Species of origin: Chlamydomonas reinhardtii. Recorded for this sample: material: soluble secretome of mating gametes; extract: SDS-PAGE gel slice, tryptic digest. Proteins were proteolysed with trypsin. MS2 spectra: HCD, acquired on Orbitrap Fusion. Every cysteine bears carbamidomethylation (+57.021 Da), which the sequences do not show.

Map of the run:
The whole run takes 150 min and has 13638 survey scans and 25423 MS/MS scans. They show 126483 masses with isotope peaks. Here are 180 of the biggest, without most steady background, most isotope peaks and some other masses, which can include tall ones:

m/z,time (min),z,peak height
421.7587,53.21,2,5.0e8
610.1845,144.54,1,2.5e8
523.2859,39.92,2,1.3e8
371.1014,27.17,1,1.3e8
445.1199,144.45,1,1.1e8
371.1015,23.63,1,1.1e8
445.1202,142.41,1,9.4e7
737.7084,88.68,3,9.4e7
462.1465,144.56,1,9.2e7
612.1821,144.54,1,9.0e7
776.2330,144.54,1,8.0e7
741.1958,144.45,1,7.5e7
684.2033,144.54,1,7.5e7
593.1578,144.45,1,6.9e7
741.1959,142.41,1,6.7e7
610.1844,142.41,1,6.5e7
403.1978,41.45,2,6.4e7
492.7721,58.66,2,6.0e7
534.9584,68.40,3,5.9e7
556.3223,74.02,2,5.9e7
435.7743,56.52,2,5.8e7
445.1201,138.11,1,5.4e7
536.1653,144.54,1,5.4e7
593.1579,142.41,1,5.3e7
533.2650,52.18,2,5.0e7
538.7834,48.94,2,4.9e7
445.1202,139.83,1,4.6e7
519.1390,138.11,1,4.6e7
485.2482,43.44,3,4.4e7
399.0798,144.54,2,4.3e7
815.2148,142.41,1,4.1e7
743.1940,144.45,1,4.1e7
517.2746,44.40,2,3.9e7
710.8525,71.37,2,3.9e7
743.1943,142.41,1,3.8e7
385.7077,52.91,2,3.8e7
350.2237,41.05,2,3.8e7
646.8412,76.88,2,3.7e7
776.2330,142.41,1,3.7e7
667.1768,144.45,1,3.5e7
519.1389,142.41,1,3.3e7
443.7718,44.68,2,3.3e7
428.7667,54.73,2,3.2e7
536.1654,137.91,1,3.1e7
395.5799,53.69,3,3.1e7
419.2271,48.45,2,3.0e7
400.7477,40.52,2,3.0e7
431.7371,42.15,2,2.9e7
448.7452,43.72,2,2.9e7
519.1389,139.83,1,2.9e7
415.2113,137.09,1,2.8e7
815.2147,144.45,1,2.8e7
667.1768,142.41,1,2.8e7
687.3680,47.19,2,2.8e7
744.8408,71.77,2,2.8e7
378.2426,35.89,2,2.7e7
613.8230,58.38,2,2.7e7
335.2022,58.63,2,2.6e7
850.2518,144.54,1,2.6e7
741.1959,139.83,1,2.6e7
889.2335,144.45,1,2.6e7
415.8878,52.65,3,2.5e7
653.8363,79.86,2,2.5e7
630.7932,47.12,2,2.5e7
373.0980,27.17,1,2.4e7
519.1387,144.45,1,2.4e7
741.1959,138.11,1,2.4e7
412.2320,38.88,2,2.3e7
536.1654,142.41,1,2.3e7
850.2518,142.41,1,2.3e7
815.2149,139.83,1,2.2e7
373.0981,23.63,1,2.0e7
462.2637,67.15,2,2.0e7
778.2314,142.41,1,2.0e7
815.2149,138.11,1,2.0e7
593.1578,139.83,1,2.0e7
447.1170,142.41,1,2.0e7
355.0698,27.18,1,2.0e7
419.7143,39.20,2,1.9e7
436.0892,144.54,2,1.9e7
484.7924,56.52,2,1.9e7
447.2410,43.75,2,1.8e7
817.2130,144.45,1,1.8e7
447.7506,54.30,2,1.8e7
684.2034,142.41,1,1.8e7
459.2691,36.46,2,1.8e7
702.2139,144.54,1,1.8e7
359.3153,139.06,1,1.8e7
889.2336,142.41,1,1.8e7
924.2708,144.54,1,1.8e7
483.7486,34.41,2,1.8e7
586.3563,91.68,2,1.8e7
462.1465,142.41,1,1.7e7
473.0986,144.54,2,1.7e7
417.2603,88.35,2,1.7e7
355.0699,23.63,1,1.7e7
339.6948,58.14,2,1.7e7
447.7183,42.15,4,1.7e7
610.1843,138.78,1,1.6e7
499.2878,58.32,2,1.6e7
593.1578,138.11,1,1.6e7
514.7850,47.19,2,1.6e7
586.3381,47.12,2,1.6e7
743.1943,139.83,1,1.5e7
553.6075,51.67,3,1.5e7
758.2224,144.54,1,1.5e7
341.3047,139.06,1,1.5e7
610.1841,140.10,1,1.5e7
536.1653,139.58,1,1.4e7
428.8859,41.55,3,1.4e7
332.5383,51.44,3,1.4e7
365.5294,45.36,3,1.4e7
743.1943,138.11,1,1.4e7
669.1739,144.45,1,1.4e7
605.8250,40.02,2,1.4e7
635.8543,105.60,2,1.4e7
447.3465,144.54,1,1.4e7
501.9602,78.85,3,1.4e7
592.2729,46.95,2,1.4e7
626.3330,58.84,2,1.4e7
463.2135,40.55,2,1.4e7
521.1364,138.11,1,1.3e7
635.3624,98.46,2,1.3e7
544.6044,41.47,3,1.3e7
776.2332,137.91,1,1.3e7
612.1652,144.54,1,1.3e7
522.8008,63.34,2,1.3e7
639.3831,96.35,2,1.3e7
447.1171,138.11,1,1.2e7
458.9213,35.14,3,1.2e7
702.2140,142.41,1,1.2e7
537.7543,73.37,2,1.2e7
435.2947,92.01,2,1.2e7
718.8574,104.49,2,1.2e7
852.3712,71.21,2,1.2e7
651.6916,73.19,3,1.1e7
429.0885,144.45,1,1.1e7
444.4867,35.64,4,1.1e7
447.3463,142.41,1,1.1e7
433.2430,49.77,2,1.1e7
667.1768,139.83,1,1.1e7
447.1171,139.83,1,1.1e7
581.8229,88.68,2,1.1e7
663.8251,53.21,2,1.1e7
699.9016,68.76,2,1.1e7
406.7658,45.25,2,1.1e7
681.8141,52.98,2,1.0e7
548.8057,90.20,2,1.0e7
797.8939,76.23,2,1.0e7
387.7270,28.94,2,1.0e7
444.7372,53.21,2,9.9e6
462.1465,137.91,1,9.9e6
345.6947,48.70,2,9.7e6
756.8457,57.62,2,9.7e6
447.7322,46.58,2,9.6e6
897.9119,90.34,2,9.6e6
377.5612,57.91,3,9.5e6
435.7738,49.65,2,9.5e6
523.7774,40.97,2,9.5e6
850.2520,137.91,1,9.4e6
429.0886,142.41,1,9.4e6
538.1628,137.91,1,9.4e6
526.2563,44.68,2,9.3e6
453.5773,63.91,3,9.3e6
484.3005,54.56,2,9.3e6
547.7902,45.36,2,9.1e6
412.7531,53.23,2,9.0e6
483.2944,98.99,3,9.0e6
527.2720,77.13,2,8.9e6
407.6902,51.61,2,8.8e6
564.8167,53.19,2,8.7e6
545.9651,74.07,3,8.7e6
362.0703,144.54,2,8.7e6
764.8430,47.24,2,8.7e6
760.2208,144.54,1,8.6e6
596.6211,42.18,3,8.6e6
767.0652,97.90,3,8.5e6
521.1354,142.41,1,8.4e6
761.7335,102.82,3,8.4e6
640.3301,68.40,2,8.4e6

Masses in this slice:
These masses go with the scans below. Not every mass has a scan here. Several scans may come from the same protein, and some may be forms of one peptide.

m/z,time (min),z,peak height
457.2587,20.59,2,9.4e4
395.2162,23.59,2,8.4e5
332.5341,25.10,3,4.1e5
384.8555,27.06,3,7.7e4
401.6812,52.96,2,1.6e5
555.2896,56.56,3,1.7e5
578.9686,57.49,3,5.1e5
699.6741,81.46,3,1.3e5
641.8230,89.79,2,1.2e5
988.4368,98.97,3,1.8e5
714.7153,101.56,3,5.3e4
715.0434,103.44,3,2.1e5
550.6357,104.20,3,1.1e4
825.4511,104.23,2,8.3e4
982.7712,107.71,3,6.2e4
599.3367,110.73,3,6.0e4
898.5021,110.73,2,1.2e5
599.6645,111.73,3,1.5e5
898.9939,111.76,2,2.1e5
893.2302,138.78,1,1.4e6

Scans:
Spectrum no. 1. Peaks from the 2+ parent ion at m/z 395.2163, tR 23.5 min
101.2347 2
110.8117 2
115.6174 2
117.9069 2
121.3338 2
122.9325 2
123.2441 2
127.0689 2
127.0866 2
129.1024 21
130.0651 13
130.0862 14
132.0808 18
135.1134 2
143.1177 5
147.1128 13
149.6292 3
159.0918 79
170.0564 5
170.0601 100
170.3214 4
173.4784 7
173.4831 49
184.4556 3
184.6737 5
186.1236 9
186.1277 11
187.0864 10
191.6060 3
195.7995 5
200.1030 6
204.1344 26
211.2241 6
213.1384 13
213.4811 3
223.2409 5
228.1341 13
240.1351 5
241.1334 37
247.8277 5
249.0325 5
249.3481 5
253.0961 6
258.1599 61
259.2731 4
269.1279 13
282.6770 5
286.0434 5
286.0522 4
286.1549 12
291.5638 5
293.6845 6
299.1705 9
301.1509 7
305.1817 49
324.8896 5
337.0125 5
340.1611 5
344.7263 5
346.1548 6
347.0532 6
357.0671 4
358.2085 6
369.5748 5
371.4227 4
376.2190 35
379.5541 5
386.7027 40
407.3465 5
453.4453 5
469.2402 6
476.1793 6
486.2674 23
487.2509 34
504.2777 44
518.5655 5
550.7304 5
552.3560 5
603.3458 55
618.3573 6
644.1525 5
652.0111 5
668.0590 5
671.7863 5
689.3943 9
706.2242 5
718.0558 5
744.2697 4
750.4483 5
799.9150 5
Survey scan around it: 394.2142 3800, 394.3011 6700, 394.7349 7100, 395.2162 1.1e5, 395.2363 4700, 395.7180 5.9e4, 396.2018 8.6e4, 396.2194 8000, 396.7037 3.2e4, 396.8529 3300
Fragment assignments:
147.1128 → y(1)
204.1344 → y(2)
305.1817 → y(3)
376.2190 → y(4)
504.2777 → y(5)
603.3458 → y(6)
286.1549 → b(2)
129.1024 → y(1)-H2O
130.0862 → y(1)-NH3
186.1236 → y(2)-H2O
358.2085 → y(4)-H2O
486.2674 → y(5)-H2O
487.2509 → y(5)-NH3
258.1599 → a(2)
386.7027 → p-NH3²⁺
200.1030 → internal-QA
228.1341 → internal-VQ
299.1705 → internal-VQA
301.1509 → internal-QAT
159.0918 → imm. W
Possible peptides: {"WVQATGK": 0.99}

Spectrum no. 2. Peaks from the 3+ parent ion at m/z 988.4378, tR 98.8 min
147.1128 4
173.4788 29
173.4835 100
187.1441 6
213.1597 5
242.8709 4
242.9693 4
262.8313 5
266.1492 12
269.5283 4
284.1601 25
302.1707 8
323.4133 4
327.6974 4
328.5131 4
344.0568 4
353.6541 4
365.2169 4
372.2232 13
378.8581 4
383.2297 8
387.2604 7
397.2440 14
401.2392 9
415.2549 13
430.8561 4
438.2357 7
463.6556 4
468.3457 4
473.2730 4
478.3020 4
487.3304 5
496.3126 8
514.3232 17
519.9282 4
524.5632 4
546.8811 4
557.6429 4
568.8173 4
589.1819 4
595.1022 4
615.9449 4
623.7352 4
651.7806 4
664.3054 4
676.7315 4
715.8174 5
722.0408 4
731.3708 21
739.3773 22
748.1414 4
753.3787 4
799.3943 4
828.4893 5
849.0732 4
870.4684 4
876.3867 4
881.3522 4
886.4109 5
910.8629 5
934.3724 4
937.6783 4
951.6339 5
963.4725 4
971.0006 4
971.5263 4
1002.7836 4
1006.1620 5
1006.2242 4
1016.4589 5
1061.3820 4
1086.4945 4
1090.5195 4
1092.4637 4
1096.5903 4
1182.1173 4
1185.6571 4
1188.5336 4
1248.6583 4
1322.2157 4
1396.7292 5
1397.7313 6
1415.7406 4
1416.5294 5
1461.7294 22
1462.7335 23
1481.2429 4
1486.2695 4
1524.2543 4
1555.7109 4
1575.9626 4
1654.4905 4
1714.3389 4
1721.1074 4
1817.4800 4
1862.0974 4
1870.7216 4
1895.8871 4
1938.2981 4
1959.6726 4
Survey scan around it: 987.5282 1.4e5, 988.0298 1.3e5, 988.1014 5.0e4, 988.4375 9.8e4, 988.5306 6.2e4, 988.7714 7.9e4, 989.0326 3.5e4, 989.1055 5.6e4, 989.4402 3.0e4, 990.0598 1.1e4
Fragment assignments:
147.1128 → y(1)
438.2357 → y(3)
739.3773 → y(6)
886.4109 → y(7)
1086.4945 → y(9)
715.8174 → y(13)²⁺
Possible peptides: {"GIVDGCNDSDCILLGGETAEM(+15.99)PGFYQK via the M+1 peak": 0.60}

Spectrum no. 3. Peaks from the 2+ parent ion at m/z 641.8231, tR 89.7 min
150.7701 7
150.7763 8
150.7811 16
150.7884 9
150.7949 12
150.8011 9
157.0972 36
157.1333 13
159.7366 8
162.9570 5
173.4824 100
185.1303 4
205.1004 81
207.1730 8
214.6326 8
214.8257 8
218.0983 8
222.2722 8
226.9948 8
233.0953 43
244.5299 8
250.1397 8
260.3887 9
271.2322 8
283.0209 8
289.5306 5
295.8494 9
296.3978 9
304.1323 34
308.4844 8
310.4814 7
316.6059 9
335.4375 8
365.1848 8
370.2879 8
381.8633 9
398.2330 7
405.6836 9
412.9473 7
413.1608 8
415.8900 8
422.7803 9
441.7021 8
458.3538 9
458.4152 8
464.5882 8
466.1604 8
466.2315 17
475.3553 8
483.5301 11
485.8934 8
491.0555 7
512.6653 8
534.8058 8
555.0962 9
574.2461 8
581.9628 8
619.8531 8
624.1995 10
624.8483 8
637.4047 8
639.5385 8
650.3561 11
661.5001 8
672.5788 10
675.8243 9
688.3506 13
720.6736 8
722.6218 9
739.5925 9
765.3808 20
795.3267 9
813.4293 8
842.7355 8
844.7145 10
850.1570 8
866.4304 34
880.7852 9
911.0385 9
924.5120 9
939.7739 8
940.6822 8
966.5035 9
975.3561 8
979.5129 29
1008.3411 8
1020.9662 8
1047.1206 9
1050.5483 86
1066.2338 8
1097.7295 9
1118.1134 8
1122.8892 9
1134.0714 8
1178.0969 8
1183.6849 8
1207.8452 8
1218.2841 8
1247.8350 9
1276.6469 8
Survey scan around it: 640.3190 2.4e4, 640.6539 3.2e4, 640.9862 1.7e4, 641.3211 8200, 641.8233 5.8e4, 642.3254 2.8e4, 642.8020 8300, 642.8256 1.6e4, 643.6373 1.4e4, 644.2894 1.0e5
Fragment assignments:
365.1848 → y(3)
466.2315 → y(4)
650.3561 → y(6)
765.3808 → y(7)
866.4304 → y(8)
979.5129 → y(9)
1050.5483 → y(10)
233.0953 → b(2)
304.1323 → b(3)
205.1004 → a(2)
Possible peptides: {"TMALTDLATSMK": 0.99}

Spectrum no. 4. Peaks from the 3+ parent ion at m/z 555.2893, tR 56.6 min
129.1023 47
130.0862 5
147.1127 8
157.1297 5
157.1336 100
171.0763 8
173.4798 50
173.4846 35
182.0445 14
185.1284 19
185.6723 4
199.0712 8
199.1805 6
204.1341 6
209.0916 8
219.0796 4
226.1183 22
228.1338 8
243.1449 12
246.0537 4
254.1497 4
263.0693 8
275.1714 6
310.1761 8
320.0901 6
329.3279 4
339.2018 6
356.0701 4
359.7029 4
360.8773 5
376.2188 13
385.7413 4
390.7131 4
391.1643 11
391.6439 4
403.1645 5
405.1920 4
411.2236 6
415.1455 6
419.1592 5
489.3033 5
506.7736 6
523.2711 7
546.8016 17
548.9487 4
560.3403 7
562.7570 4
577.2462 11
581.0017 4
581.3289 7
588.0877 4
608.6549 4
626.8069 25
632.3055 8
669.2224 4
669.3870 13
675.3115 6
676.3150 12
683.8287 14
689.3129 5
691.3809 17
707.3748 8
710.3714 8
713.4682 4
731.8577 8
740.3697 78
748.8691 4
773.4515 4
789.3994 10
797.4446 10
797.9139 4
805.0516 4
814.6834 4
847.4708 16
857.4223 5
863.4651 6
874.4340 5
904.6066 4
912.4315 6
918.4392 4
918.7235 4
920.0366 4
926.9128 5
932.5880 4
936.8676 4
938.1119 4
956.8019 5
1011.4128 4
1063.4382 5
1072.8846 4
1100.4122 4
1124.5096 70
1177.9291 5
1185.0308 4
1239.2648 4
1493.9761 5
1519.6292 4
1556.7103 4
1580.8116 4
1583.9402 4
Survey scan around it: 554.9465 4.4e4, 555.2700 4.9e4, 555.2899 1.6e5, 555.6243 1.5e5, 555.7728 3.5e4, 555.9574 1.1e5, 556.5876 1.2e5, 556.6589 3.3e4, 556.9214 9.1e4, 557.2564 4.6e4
Fragment assignments:
147.1127 → y(1)
310.1761 → y(2)
411.2236 → y(3)
581.3289 → y(5)
710.3714 → y(6)
912.4315 → y(8)
1124.5096 → y(10)
562.7570 → y(10)²⁺
626.8069 → y(11)²⁺
683.8287 → y(12)²⁺
740.3697 → y(13)²⁺
185.1284 → b(2)
129.1023 → y(1)-H2O
130.0862 → y(1)-NH3
675.3115 → y(12)-NH3²⁺
731.8577 → y(13)-NH3²⁺
157.1336 → a(2)
415.1455 → internal-PDSD
Possible peptides: {"AILNKPDSDEGLTYK": 0.99}

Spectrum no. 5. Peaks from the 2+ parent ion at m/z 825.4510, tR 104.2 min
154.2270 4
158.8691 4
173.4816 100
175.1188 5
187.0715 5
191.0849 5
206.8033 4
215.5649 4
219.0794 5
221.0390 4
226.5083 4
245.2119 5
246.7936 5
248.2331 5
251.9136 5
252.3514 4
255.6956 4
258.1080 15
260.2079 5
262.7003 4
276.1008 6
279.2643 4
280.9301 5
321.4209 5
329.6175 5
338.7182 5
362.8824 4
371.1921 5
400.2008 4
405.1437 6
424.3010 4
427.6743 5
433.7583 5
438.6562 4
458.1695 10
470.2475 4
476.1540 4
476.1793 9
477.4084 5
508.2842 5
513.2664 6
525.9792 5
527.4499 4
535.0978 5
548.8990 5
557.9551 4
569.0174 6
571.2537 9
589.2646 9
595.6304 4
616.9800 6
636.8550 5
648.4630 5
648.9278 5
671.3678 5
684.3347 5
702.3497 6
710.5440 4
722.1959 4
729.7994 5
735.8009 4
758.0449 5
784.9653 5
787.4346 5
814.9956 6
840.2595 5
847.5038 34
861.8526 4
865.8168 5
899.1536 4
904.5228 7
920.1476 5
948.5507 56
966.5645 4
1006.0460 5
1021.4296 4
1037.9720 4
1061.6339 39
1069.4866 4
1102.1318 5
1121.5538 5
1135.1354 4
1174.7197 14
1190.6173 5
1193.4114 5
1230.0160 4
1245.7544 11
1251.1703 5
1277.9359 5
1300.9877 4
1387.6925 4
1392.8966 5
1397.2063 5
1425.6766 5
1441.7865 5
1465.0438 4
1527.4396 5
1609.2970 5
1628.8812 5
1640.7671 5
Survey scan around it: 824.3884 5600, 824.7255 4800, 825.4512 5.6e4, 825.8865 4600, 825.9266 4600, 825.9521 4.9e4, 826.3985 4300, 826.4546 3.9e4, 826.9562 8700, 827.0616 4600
Fragment assignments:
175.1188 → y(1)
847.5038 → y(7)
948.5507 → y(8)
1061.6339 → y(9)
1174.7197 → y(10)
1245.7544 → y(11)
219.0794 → b(2)
276.1008 → b(3)
405.1437 → b(4)
476.1793 → b(5)
589.2646 → b(6)
702.3497 → b(7)
458.1695 → b(5)-H2O
571.2537 → b(6)-H2O
684.3347 → b(7)-H2O
191.0849 → a(2)
258.1080 → internal-GEA
371.1921 → internal-GEAL
Possible peptides: {"SMGEALITPTVIYVR": 0.99}

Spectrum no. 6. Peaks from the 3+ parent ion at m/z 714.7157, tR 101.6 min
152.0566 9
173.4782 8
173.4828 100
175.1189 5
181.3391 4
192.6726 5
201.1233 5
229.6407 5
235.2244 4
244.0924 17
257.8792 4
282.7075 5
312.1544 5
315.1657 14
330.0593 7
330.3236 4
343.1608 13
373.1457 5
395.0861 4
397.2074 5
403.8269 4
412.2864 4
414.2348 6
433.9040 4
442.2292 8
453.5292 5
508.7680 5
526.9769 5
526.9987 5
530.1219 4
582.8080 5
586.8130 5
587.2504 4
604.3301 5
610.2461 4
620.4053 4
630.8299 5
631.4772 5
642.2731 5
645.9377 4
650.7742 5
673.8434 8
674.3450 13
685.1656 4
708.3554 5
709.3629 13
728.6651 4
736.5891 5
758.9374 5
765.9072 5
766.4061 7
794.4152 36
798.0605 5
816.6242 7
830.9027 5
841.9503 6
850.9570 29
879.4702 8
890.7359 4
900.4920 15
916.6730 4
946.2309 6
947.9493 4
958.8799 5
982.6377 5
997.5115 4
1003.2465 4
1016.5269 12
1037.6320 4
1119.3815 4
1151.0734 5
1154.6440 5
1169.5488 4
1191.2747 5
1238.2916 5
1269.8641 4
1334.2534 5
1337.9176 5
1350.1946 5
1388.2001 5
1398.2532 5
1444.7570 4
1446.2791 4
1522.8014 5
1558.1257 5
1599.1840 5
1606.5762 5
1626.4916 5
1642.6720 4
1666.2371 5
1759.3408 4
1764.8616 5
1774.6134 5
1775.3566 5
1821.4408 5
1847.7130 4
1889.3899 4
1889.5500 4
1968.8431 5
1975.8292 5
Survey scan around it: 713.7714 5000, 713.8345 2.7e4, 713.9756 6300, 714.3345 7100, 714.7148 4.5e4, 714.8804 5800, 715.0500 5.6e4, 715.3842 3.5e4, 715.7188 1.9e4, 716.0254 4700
Fragment assignments:
175.1189 → y(1)
879.4702 → y(8)
1016.5269 → y(9)
508.7680 → y(9)²⁺
586.8130 → y(11)²⁺
673.8434 → y(13)²⁺
709.3629 → y(14)²⁺
765.9072 → y(15)²⁺
794.4152 → y(16)²⁺
850.9570 → y(17)²⁺
900.4920 → y(18)²⁺
244.0924 → b(3)
343.1608 → b(4)
442.2292 → b(5)
841.9503 → y(17)-H2O²⁺
315.1657 → a(4)
414.2348 → a(5)
674.3450 → y(13)²⁺+i
766.4061 → y(15)²⁺+i
Possible peptides: {"AGDVVLGLASSGVHSNGFSLVR": 0.99}

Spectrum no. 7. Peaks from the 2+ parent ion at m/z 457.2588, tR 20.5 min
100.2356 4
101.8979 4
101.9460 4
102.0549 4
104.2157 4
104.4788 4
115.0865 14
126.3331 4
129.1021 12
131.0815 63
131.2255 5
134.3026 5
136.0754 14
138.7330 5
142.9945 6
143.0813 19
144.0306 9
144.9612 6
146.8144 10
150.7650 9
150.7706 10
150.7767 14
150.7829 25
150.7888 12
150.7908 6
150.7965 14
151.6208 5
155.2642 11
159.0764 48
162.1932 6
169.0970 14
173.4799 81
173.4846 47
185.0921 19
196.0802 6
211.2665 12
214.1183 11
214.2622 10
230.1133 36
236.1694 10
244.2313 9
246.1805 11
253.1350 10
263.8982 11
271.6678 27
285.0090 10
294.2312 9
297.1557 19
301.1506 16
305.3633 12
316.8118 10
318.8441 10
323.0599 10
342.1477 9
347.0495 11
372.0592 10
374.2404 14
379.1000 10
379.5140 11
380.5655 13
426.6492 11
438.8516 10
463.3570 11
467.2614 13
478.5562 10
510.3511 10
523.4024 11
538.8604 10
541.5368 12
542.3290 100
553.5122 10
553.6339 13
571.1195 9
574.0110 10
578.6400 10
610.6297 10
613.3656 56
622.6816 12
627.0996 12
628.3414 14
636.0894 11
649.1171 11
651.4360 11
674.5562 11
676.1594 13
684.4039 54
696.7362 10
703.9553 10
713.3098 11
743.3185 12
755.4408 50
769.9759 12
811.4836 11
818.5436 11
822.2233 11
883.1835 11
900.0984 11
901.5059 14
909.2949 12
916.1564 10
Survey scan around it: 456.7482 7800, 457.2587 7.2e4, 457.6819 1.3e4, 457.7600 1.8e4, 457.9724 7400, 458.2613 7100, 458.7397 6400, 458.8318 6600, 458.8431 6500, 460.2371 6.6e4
Fragment assignments:
246.1805 → y(2)
374.2404 → y(4)
542.3290 → y(6)
271.6678 → y(6)²⁺
613.3656 → y(7)
684.4039 → y(8)
755.4408 → y(9)
159.0764 → b(2)
230.1133 → b(3)
301.1506 → b(4)
129.1021 → y(1)-H2O
131.0815 → a(2)
214.1183 → internal-AAA
297.1557 → internal-APAG
Possible peptides: {"SAAAAPAGAVK": 0.99}

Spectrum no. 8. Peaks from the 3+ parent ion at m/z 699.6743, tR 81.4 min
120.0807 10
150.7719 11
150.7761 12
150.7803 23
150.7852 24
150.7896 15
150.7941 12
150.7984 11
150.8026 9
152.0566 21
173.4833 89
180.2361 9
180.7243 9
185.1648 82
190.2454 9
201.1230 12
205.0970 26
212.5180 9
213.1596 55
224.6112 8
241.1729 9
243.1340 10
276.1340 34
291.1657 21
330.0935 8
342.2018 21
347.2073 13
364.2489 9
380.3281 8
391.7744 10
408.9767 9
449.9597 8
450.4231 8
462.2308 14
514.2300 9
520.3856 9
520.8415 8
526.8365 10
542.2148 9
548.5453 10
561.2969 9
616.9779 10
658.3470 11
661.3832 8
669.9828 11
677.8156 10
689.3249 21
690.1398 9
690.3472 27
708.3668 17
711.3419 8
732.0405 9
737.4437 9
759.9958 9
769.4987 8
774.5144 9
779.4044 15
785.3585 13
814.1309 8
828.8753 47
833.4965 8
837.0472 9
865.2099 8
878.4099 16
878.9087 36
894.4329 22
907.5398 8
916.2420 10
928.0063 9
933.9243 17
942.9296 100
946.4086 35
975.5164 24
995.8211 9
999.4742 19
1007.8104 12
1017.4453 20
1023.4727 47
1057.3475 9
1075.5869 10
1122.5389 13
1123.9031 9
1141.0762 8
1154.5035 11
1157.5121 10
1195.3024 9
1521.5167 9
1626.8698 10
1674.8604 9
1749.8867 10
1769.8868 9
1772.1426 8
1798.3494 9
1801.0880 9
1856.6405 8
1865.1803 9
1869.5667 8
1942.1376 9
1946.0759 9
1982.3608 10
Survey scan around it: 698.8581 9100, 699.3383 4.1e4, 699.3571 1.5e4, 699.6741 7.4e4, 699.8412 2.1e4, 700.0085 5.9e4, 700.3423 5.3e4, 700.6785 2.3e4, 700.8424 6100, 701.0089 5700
Fragment assignments:
291.1657 → y(3)
689.3249 → y(6)
946.4086 → y(8)
1017.4453 → y(9)
1154.5035 → y(10)
677.8156 → y(12)²⁺
785.3585 → y(14)²⁺
828.8753 → y(15)²⁺
878.4099 → y(16)²⁺
942.9296 → y(17)²⁺
999.4742 → y(18)²⁺
213.1596 → b(2)
342.2018 → b(3)
933.9243 → y(17)-H2O²⁺
185.1648 → a(2)
Possible peptides: {"VLEVSNTSLHAPCPWDSGK": 0.99}
Likely co-fragmented peptide: FGAVEDAFVATDR (2+, m/z 699.34): b(2) 205.0970, b(3) 276.1340, y(4) 462.2308, y(5) 561.2969, y(6) 708.3668, y(7) 779.4044, y(8) 894.4329, y(9) 1023.4727, y(10) 1122.5389

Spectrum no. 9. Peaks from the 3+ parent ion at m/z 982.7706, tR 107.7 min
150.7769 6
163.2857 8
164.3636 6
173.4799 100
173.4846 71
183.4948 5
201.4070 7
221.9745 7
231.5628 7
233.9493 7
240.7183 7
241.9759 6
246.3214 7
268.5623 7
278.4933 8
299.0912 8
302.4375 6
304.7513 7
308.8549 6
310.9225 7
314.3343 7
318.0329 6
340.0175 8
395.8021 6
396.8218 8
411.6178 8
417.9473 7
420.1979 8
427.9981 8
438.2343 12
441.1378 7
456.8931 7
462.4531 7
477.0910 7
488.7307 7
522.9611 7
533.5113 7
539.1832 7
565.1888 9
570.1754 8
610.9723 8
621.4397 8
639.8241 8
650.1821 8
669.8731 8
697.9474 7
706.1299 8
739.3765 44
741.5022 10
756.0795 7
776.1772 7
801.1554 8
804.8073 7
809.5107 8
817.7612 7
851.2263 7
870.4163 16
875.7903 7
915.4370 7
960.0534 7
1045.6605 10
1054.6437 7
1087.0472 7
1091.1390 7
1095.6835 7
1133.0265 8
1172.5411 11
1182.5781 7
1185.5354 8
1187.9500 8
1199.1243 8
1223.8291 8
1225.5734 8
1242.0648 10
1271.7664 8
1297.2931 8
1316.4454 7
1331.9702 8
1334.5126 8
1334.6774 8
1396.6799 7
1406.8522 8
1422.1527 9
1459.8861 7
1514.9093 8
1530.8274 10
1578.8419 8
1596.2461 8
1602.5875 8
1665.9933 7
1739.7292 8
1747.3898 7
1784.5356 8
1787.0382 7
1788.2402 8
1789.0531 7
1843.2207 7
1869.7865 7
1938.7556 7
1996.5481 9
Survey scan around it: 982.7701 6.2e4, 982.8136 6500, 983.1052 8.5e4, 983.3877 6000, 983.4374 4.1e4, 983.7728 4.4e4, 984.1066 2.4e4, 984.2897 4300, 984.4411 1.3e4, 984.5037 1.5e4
Fragment assignments:
438.2343 → y(3)
739.3765 → y(6)
870.4163 → y(7)
Possible peptides: {"GIVDGCNDSDCILLGGETAEMPGFYQK": 0.60}

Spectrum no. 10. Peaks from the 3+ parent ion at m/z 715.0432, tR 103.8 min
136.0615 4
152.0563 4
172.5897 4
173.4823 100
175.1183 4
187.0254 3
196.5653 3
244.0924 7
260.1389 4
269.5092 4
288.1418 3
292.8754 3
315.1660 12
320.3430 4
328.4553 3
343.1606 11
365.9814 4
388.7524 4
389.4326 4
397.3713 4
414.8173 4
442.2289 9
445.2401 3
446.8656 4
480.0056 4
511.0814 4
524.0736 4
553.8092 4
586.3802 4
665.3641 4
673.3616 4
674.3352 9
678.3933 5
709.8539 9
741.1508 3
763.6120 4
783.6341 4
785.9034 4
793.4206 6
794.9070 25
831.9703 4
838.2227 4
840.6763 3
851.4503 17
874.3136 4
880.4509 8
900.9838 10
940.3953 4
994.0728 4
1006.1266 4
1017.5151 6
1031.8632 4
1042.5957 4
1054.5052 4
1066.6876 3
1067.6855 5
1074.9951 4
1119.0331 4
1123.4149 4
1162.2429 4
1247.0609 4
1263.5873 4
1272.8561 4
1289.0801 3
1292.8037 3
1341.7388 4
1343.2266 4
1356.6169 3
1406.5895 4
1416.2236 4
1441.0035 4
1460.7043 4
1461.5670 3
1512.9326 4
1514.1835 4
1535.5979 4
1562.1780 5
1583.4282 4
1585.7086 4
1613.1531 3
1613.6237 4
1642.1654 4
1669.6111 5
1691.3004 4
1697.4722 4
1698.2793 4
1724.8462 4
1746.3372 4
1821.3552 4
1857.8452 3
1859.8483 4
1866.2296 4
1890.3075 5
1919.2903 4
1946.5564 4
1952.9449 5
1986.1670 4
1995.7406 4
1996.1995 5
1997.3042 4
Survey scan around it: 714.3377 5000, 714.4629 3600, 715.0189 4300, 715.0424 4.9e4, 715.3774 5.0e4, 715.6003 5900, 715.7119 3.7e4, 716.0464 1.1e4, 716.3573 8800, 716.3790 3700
Against scan 6, this peptide measures about 0.98 Da heavier. Recurring here: scan 6's b(3), b(4), b(5) and y(1). Moved by the same mass, divided by the ion's charge: that scan's y(8) to 880.4509, y(9) to 1017.5151, y(13)²⁺ to 674.3352, y(14)²⁺ to 709.8539, y(16)²⁺ to 794.9070.
Fragment assignments:
175.1183 → y(1)
678.3933 → y(6)
793.4206 → y(7)
880.4509 → y(8)
1017.5151 → y(9)
674.3352 → y(13)²⁺
709.8539 → y(14)²⁺
794.9070 → y(16)²⁺
851.4503 → y(17)²⁺
900.9838 → y(18)²⁺
244.0924 → b(3)
343.1606 → b(4)
442.2289 → b(5)
785.9034 → y(16)-H2O²⁺
315.1660 → a(4)
Possible peptides: {"AGDVVLGLASSGVHSN(+0.98)GFSLVR": 0.99}

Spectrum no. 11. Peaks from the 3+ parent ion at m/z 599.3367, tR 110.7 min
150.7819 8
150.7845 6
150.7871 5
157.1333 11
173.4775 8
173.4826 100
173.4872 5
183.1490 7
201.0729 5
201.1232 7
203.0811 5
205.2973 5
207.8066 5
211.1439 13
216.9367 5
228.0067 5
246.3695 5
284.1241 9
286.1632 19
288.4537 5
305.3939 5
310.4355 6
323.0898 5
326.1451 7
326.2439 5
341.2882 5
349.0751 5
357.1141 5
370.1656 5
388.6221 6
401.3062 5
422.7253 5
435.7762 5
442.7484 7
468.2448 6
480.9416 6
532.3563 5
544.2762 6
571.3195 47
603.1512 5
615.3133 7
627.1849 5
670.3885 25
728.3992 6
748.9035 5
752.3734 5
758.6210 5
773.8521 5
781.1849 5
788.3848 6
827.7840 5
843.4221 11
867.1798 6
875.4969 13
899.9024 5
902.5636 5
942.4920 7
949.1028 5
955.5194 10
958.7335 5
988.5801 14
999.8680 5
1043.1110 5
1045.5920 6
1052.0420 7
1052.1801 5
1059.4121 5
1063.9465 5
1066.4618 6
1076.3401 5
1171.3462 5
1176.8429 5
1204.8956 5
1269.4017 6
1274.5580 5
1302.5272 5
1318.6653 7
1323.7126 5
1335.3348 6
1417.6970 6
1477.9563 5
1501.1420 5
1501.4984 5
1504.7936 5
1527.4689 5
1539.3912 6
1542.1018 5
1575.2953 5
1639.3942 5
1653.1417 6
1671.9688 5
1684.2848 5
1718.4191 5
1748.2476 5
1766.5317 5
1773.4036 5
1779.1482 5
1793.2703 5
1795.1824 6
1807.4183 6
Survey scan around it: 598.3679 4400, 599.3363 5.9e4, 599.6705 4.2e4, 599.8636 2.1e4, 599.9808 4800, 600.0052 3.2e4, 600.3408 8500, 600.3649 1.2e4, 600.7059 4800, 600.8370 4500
Fragment assignments:
571.3195 → y(6)
286.1632 → y(6)²⁺
670.3885 → y(7)
955.5194 → y(10)
468.2448 → b(5)
615.3133 → b(6)
728.3992 → b(7)
748.9035 → y(15)-H2O²⁺
157.1333 → a(2)
Possible peptides: {"IAPDAFLLGEVVPGNGVK": 0.90}

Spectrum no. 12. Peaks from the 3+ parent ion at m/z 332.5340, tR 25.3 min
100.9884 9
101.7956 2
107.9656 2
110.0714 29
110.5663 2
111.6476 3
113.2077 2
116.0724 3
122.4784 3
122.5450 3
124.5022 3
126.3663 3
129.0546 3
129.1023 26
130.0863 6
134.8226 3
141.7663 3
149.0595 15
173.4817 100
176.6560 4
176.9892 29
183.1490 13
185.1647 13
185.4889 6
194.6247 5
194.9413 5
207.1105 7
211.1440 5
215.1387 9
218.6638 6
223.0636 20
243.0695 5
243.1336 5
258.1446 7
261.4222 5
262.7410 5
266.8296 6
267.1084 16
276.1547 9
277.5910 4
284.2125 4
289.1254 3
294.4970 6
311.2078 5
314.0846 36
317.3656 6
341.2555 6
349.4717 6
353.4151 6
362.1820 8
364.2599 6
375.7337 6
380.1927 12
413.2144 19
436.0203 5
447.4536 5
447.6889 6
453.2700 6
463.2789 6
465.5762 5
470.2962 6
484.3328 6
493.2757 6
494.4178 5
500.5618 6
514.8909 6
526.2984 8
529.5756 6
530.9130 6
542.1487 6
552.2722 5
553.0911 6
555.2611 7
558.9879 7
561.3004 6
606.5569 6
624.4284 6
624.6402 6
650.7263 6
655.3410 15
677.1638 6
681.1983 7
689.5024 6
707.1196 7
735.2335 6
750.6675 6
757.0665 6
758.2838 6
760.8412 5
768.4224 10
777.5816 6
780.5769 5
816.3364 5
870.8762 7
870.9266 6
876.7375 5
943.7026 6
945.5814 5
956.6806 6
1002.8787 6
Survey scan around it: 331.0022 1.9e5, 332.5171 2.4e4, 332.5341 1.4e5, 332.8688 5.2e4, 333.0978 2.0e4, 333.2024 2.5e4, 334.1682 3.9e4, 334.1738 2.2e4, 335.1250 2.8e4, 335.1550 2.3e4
Fragment assignments:
276.1547 → y(2)
413.2144 → y(3)
207.1105 → y(3)²⁺
526.2984 → y(4)
655.3410 → y(5)
768.4224 → y(6)
341.2555 → b(3)
470.2962 → b(4)
129.1023 → y(1)-H2O
130.0863 → y(1)-NH3
258.1446 → y(2)-H2O
211.1440 → b(2)-NH3
453.2700 → b(4)-NH3
110.0714 → imm. H
Possible peptides: {"KVLELHEK": 0.99}

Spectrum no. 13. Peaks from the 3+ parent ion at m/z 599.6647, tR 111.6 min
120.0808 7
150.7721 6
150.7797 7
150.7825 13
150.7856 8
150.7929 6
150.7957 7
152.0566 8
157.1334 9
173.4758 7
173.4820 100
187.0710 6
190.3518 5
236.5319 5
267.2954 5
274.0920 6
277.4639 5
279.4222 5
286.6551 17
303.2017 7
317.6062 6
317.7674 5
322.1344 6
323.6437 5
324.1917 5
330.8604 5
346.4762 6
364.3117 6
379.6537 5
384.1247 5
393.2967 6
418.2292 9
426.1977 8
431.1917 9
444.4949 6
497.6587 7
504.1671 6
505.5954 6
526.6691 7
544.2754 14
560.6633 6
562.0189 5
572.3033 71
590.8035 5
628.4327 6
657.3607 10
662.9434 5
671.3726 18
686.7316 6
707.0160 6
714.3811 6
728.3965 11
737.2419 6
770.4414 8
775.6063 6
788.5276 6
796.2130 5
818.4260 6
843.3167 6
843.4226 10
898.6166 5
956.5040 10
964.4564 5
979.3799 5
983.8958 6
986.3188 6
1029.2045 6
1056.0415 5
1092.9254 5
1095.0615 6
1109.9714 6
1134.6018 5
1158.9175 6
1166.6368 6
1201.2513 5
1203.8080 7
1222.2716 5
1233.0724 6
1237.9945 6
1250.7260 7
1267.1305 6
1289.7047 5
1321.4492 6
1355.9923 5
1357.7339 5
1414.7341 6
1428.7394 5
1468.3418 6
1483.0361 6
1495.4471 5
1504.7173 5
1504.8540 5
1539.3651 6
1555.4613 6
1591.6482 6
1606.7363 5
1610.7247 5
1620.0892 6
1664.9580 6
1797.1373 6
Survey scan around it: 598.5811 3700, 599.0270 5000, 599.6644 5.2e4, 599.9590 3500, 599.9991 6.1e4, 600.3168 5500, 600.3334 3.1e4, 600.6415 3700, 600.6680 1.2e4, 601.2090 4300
Relative to scan 11, the neutral mass is about 0.98 Da heavier. Shared peaks include that scan's b(7). Moved by the same mass, divided by the ion's charge: scan 11's y(6) to 572.3033, y(6)²⁺ to 286.6551, y(7) to 671.3726, y(10) to 956.5040.
Fragment assignments:
303.2017 → y(3)
418.2292 → y(4)
572.3033 → y(6)
286.6551 → y(6)²⁺
671.3726 → y(7)
770.4414 → y(8)
956.5040 → y(10)
728.3965 → b(7)
157.1334 → a(2)
426.1977 → internal-PGN(+0.98)GV
431.1917 → internal-PDAF
544.2754 → internal-PDAFL
657.3607 → internal-PDAFLL
120.0808 → imm. F
Possible peptides: {"IAPDAFLLGEVVPGN(+0.98)GVK": 0.90}

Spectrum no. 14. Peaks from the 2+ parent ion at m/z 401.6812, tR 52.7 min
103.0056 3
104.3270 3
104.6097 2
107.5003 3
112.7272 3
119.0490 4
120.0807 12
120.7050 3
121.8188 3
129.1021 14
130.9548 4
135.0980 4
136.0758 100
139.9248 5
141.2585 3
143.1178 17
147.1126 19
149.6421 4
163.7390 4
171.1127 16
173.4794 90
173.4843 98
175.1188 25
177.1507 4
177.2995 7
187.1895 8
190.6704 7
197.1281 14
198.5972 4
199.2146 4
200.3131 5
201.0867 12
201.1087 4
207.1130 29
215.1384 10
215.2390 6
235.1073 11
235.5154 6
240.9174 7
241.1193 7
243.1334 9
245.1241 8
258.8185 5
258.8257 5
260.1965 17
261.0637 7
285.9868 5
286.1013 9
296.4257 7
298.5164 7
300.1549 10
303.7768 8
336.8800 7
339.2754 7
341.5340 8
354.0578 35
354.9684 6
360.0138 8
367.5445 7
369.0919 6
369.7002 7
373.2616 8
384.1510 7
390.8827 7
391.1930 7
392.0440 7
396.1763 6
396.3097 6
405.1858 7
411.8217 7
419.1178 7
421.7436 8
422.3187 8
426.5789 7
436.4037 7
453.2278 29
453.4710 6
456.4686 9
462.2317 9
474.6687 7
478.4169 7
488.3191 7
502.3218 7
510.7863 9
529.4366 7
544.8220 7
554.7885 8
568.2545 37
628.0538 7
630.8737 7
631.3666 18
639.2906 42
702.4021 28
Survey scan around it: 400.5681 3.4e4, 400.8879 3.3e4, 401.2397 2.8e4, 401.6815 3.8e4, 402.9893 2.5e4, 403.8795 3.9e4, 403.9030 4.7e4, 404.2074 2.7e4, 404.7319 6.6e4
Fragment assignments: no ion series assigned
Possible peptides: no peptide assigned

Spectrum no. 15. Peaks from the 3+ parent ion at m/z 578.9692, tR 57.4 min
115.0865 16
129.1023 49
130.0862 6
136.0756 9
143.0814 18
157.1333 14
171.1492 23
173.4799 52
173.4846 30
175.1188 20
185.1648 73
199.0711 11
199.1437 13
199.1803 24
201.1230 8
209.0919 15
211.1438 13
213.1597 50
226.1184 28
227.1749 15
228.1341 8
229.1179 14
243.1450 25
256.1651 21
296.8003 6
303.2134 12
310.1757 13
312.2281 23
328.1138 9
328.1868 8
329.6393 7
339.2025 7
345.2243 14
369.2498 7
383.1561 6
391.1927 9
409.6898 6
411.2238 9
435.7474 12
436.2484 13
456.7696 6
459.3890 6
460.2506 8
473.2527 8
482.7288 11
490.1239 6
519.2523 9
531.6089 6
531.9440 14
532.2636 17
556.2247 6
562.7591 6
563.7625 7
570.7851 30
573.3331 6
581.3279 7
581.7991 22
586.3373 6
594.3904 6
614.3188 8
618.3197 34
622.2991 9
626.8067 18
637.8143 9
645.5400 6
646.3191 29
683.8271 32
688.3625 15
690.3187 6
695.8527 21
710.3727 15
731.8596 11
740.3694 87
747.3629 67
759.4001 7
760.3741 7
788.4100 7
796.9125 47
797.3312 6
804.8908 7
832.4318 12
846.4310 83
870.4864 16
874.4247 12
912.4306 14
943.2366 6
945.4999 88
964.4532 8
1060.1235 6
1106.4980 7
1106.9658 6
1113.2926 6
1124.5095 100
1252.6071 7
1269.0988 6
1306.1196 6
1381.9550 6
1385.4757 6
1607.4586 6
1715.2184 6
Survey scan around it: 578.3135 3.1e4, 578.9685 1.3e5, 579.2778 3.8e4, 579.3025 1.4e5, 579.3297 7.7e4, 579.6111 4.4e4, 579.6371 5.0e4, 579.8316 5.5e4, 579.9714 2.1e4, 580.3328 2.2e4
Compared with scan 4, the neutral mass is about 71.04 Da heavier. Shared peaks include that scan's y(5), y(6), y(8), y(10), y(10)²⁺, y(11)²⁺, y(12)²⁺ and y(13)²⁺. Moved by the same mass: that scan's b(2) to 256.1651 (b(3) here).
Fragment assignments:
310.1757 → y(2)
411.2238 → y(3)
581.3279 → y(5)
710.3727 → y(6)
912.4306 → y(8)
1124.5095 → y(10)
562.7591 → y(10)²⁺
1252.6071 → y(11)
626.8067 → y(11)²⁺
683.8271 → y(12)²⁺
740.3694 → y(13)²⁺
796.9125 → y(14)²⁺
531.6089 → y(14)³⁺
832.4318 → y(15)²⁺
143.0814 → b(2)
256.1651 → b(3)
369.2498 → b(4)
129.1023 → y(1)-H2O
130.0862 → y(1)-NH3
1106.4980 → y(10)-H2O
731.8596 → y(13)-NH3²⁺
115.0865 → a(2)
136.0756 → imm. Y
Possible peptides: {"AAILNKPDSDEGLTYK": 0.99}

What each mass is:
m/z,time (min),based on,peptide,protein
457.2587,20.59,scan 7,SAAAAPAGAVK,Aminotransferase class I/classII large domain-containing protein (A0A2K3E3U1)
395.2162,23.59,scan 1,WVQATGK,Phosphoribosylformylglycinamidine cyclo-ligase (A8I6R4)
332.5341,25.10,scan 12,KVLELHEK,Phosphoribosylformylglycinamidine cyclo-ligase (A8I6R4)
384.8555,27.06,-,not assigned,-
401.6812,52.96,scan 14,not assigned,-
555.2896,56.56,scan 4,AILNKPDSDEGLTYK,Phosphoribosylformylglycinamidine cyclo-ligase (A8I6R4)
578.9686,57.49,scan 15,AAILNKPDSDEGLTYK,Phosphoribosylformylglycinamidine cyclo-ligase (A8I6R4)
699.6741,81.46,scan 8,VLEVSNTSLHAPCPWDSGK,Phosphoribosylformylglycinamidine cyclo-ligase (A8I6R4)
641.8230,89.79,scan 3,TMALTDLATSMK,Aminotransferase class I/classII large domain-containing protein (A0A2K3E3U1)
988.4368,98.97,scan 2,GIVDGCNDSDCILLGGETAEM(+15.99)PGFYQK via the M+1 peak (uncertain),"Phosphoribosylformylglycinamidine cyclo-ligase (A8I6R4), if the peptide is right"
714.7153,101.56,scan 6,AGDVVLGLASSGVHSNGFSLVR,Phosphoribosylformylglycinamidine cyclo-ligase (A8I6R4)
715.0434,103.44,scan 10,AGDVVLGLASSGVHSN(+0.98)GFSLVR,Phosphoribosylformylglycinamidine cyclo-ligase (A8I6R4)
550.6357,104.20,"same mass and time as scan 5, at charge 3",SMGEALITPTVIYVR,Phosphoribosylformylglycinamidine cyclo-ligase (A8I6R4)
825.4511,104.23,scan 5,SMGEALITPTVIYVR,Phosphoribosylformylglycinamidine cyclo-ligase (A8I6R4)
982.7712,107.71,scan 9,GIVDGCNDSDCILLGGETAEMPGFYQK (uncertain),"Phosphoribosylformylglycinamidine cyclo-ligase (A8I6R4), if the peptide is right"
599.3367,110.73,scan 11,IAPDAFLLGEVVPGNGVK,Phosphoribosylformylglycinamidine cyclo-ligase (A8I6R4)
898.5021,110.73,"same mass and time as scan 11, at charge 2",IAPDAFLLGEVVPGNGVK,Phosphoribosylformylglycinamidine cyclo-ligase (A8I6R4)
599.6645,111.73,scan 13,IAPDAFLLGEVVPGN(+0.98)GVK,Phosphoribosylformylglycinamidine cyclo-ligase (A8I6R4)
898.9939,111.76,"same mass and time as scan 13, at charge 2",IAPDAFLLGEVVPGN(+0.98)GVK,Phosphoribosylformylglycinamidine cyclo-ligase (A8I6R4)
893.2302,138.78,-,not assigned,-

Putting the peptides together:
- Scans 1, 4, 5, 6, 8, 10, 11, 12, 13 and 15: 8 peptides of Phosphoribosylformylglycinamidine cyclo-ligase (CHLRE_07g318750v5, A8I6R4). These scans cover residues 39-54, 210-231, 233-274, 317-323 and 354-371 of its 373 residues. Scans 2 and 9 may belong here too.
- Scans 3 and 7: 2 peptides of Aminotransferase class I/classII large domain-containing protein (CHLRE_02g147302v5, A0A2K3E3U1). These scans cover residues 2-12 and 29-40 of its 425 residues.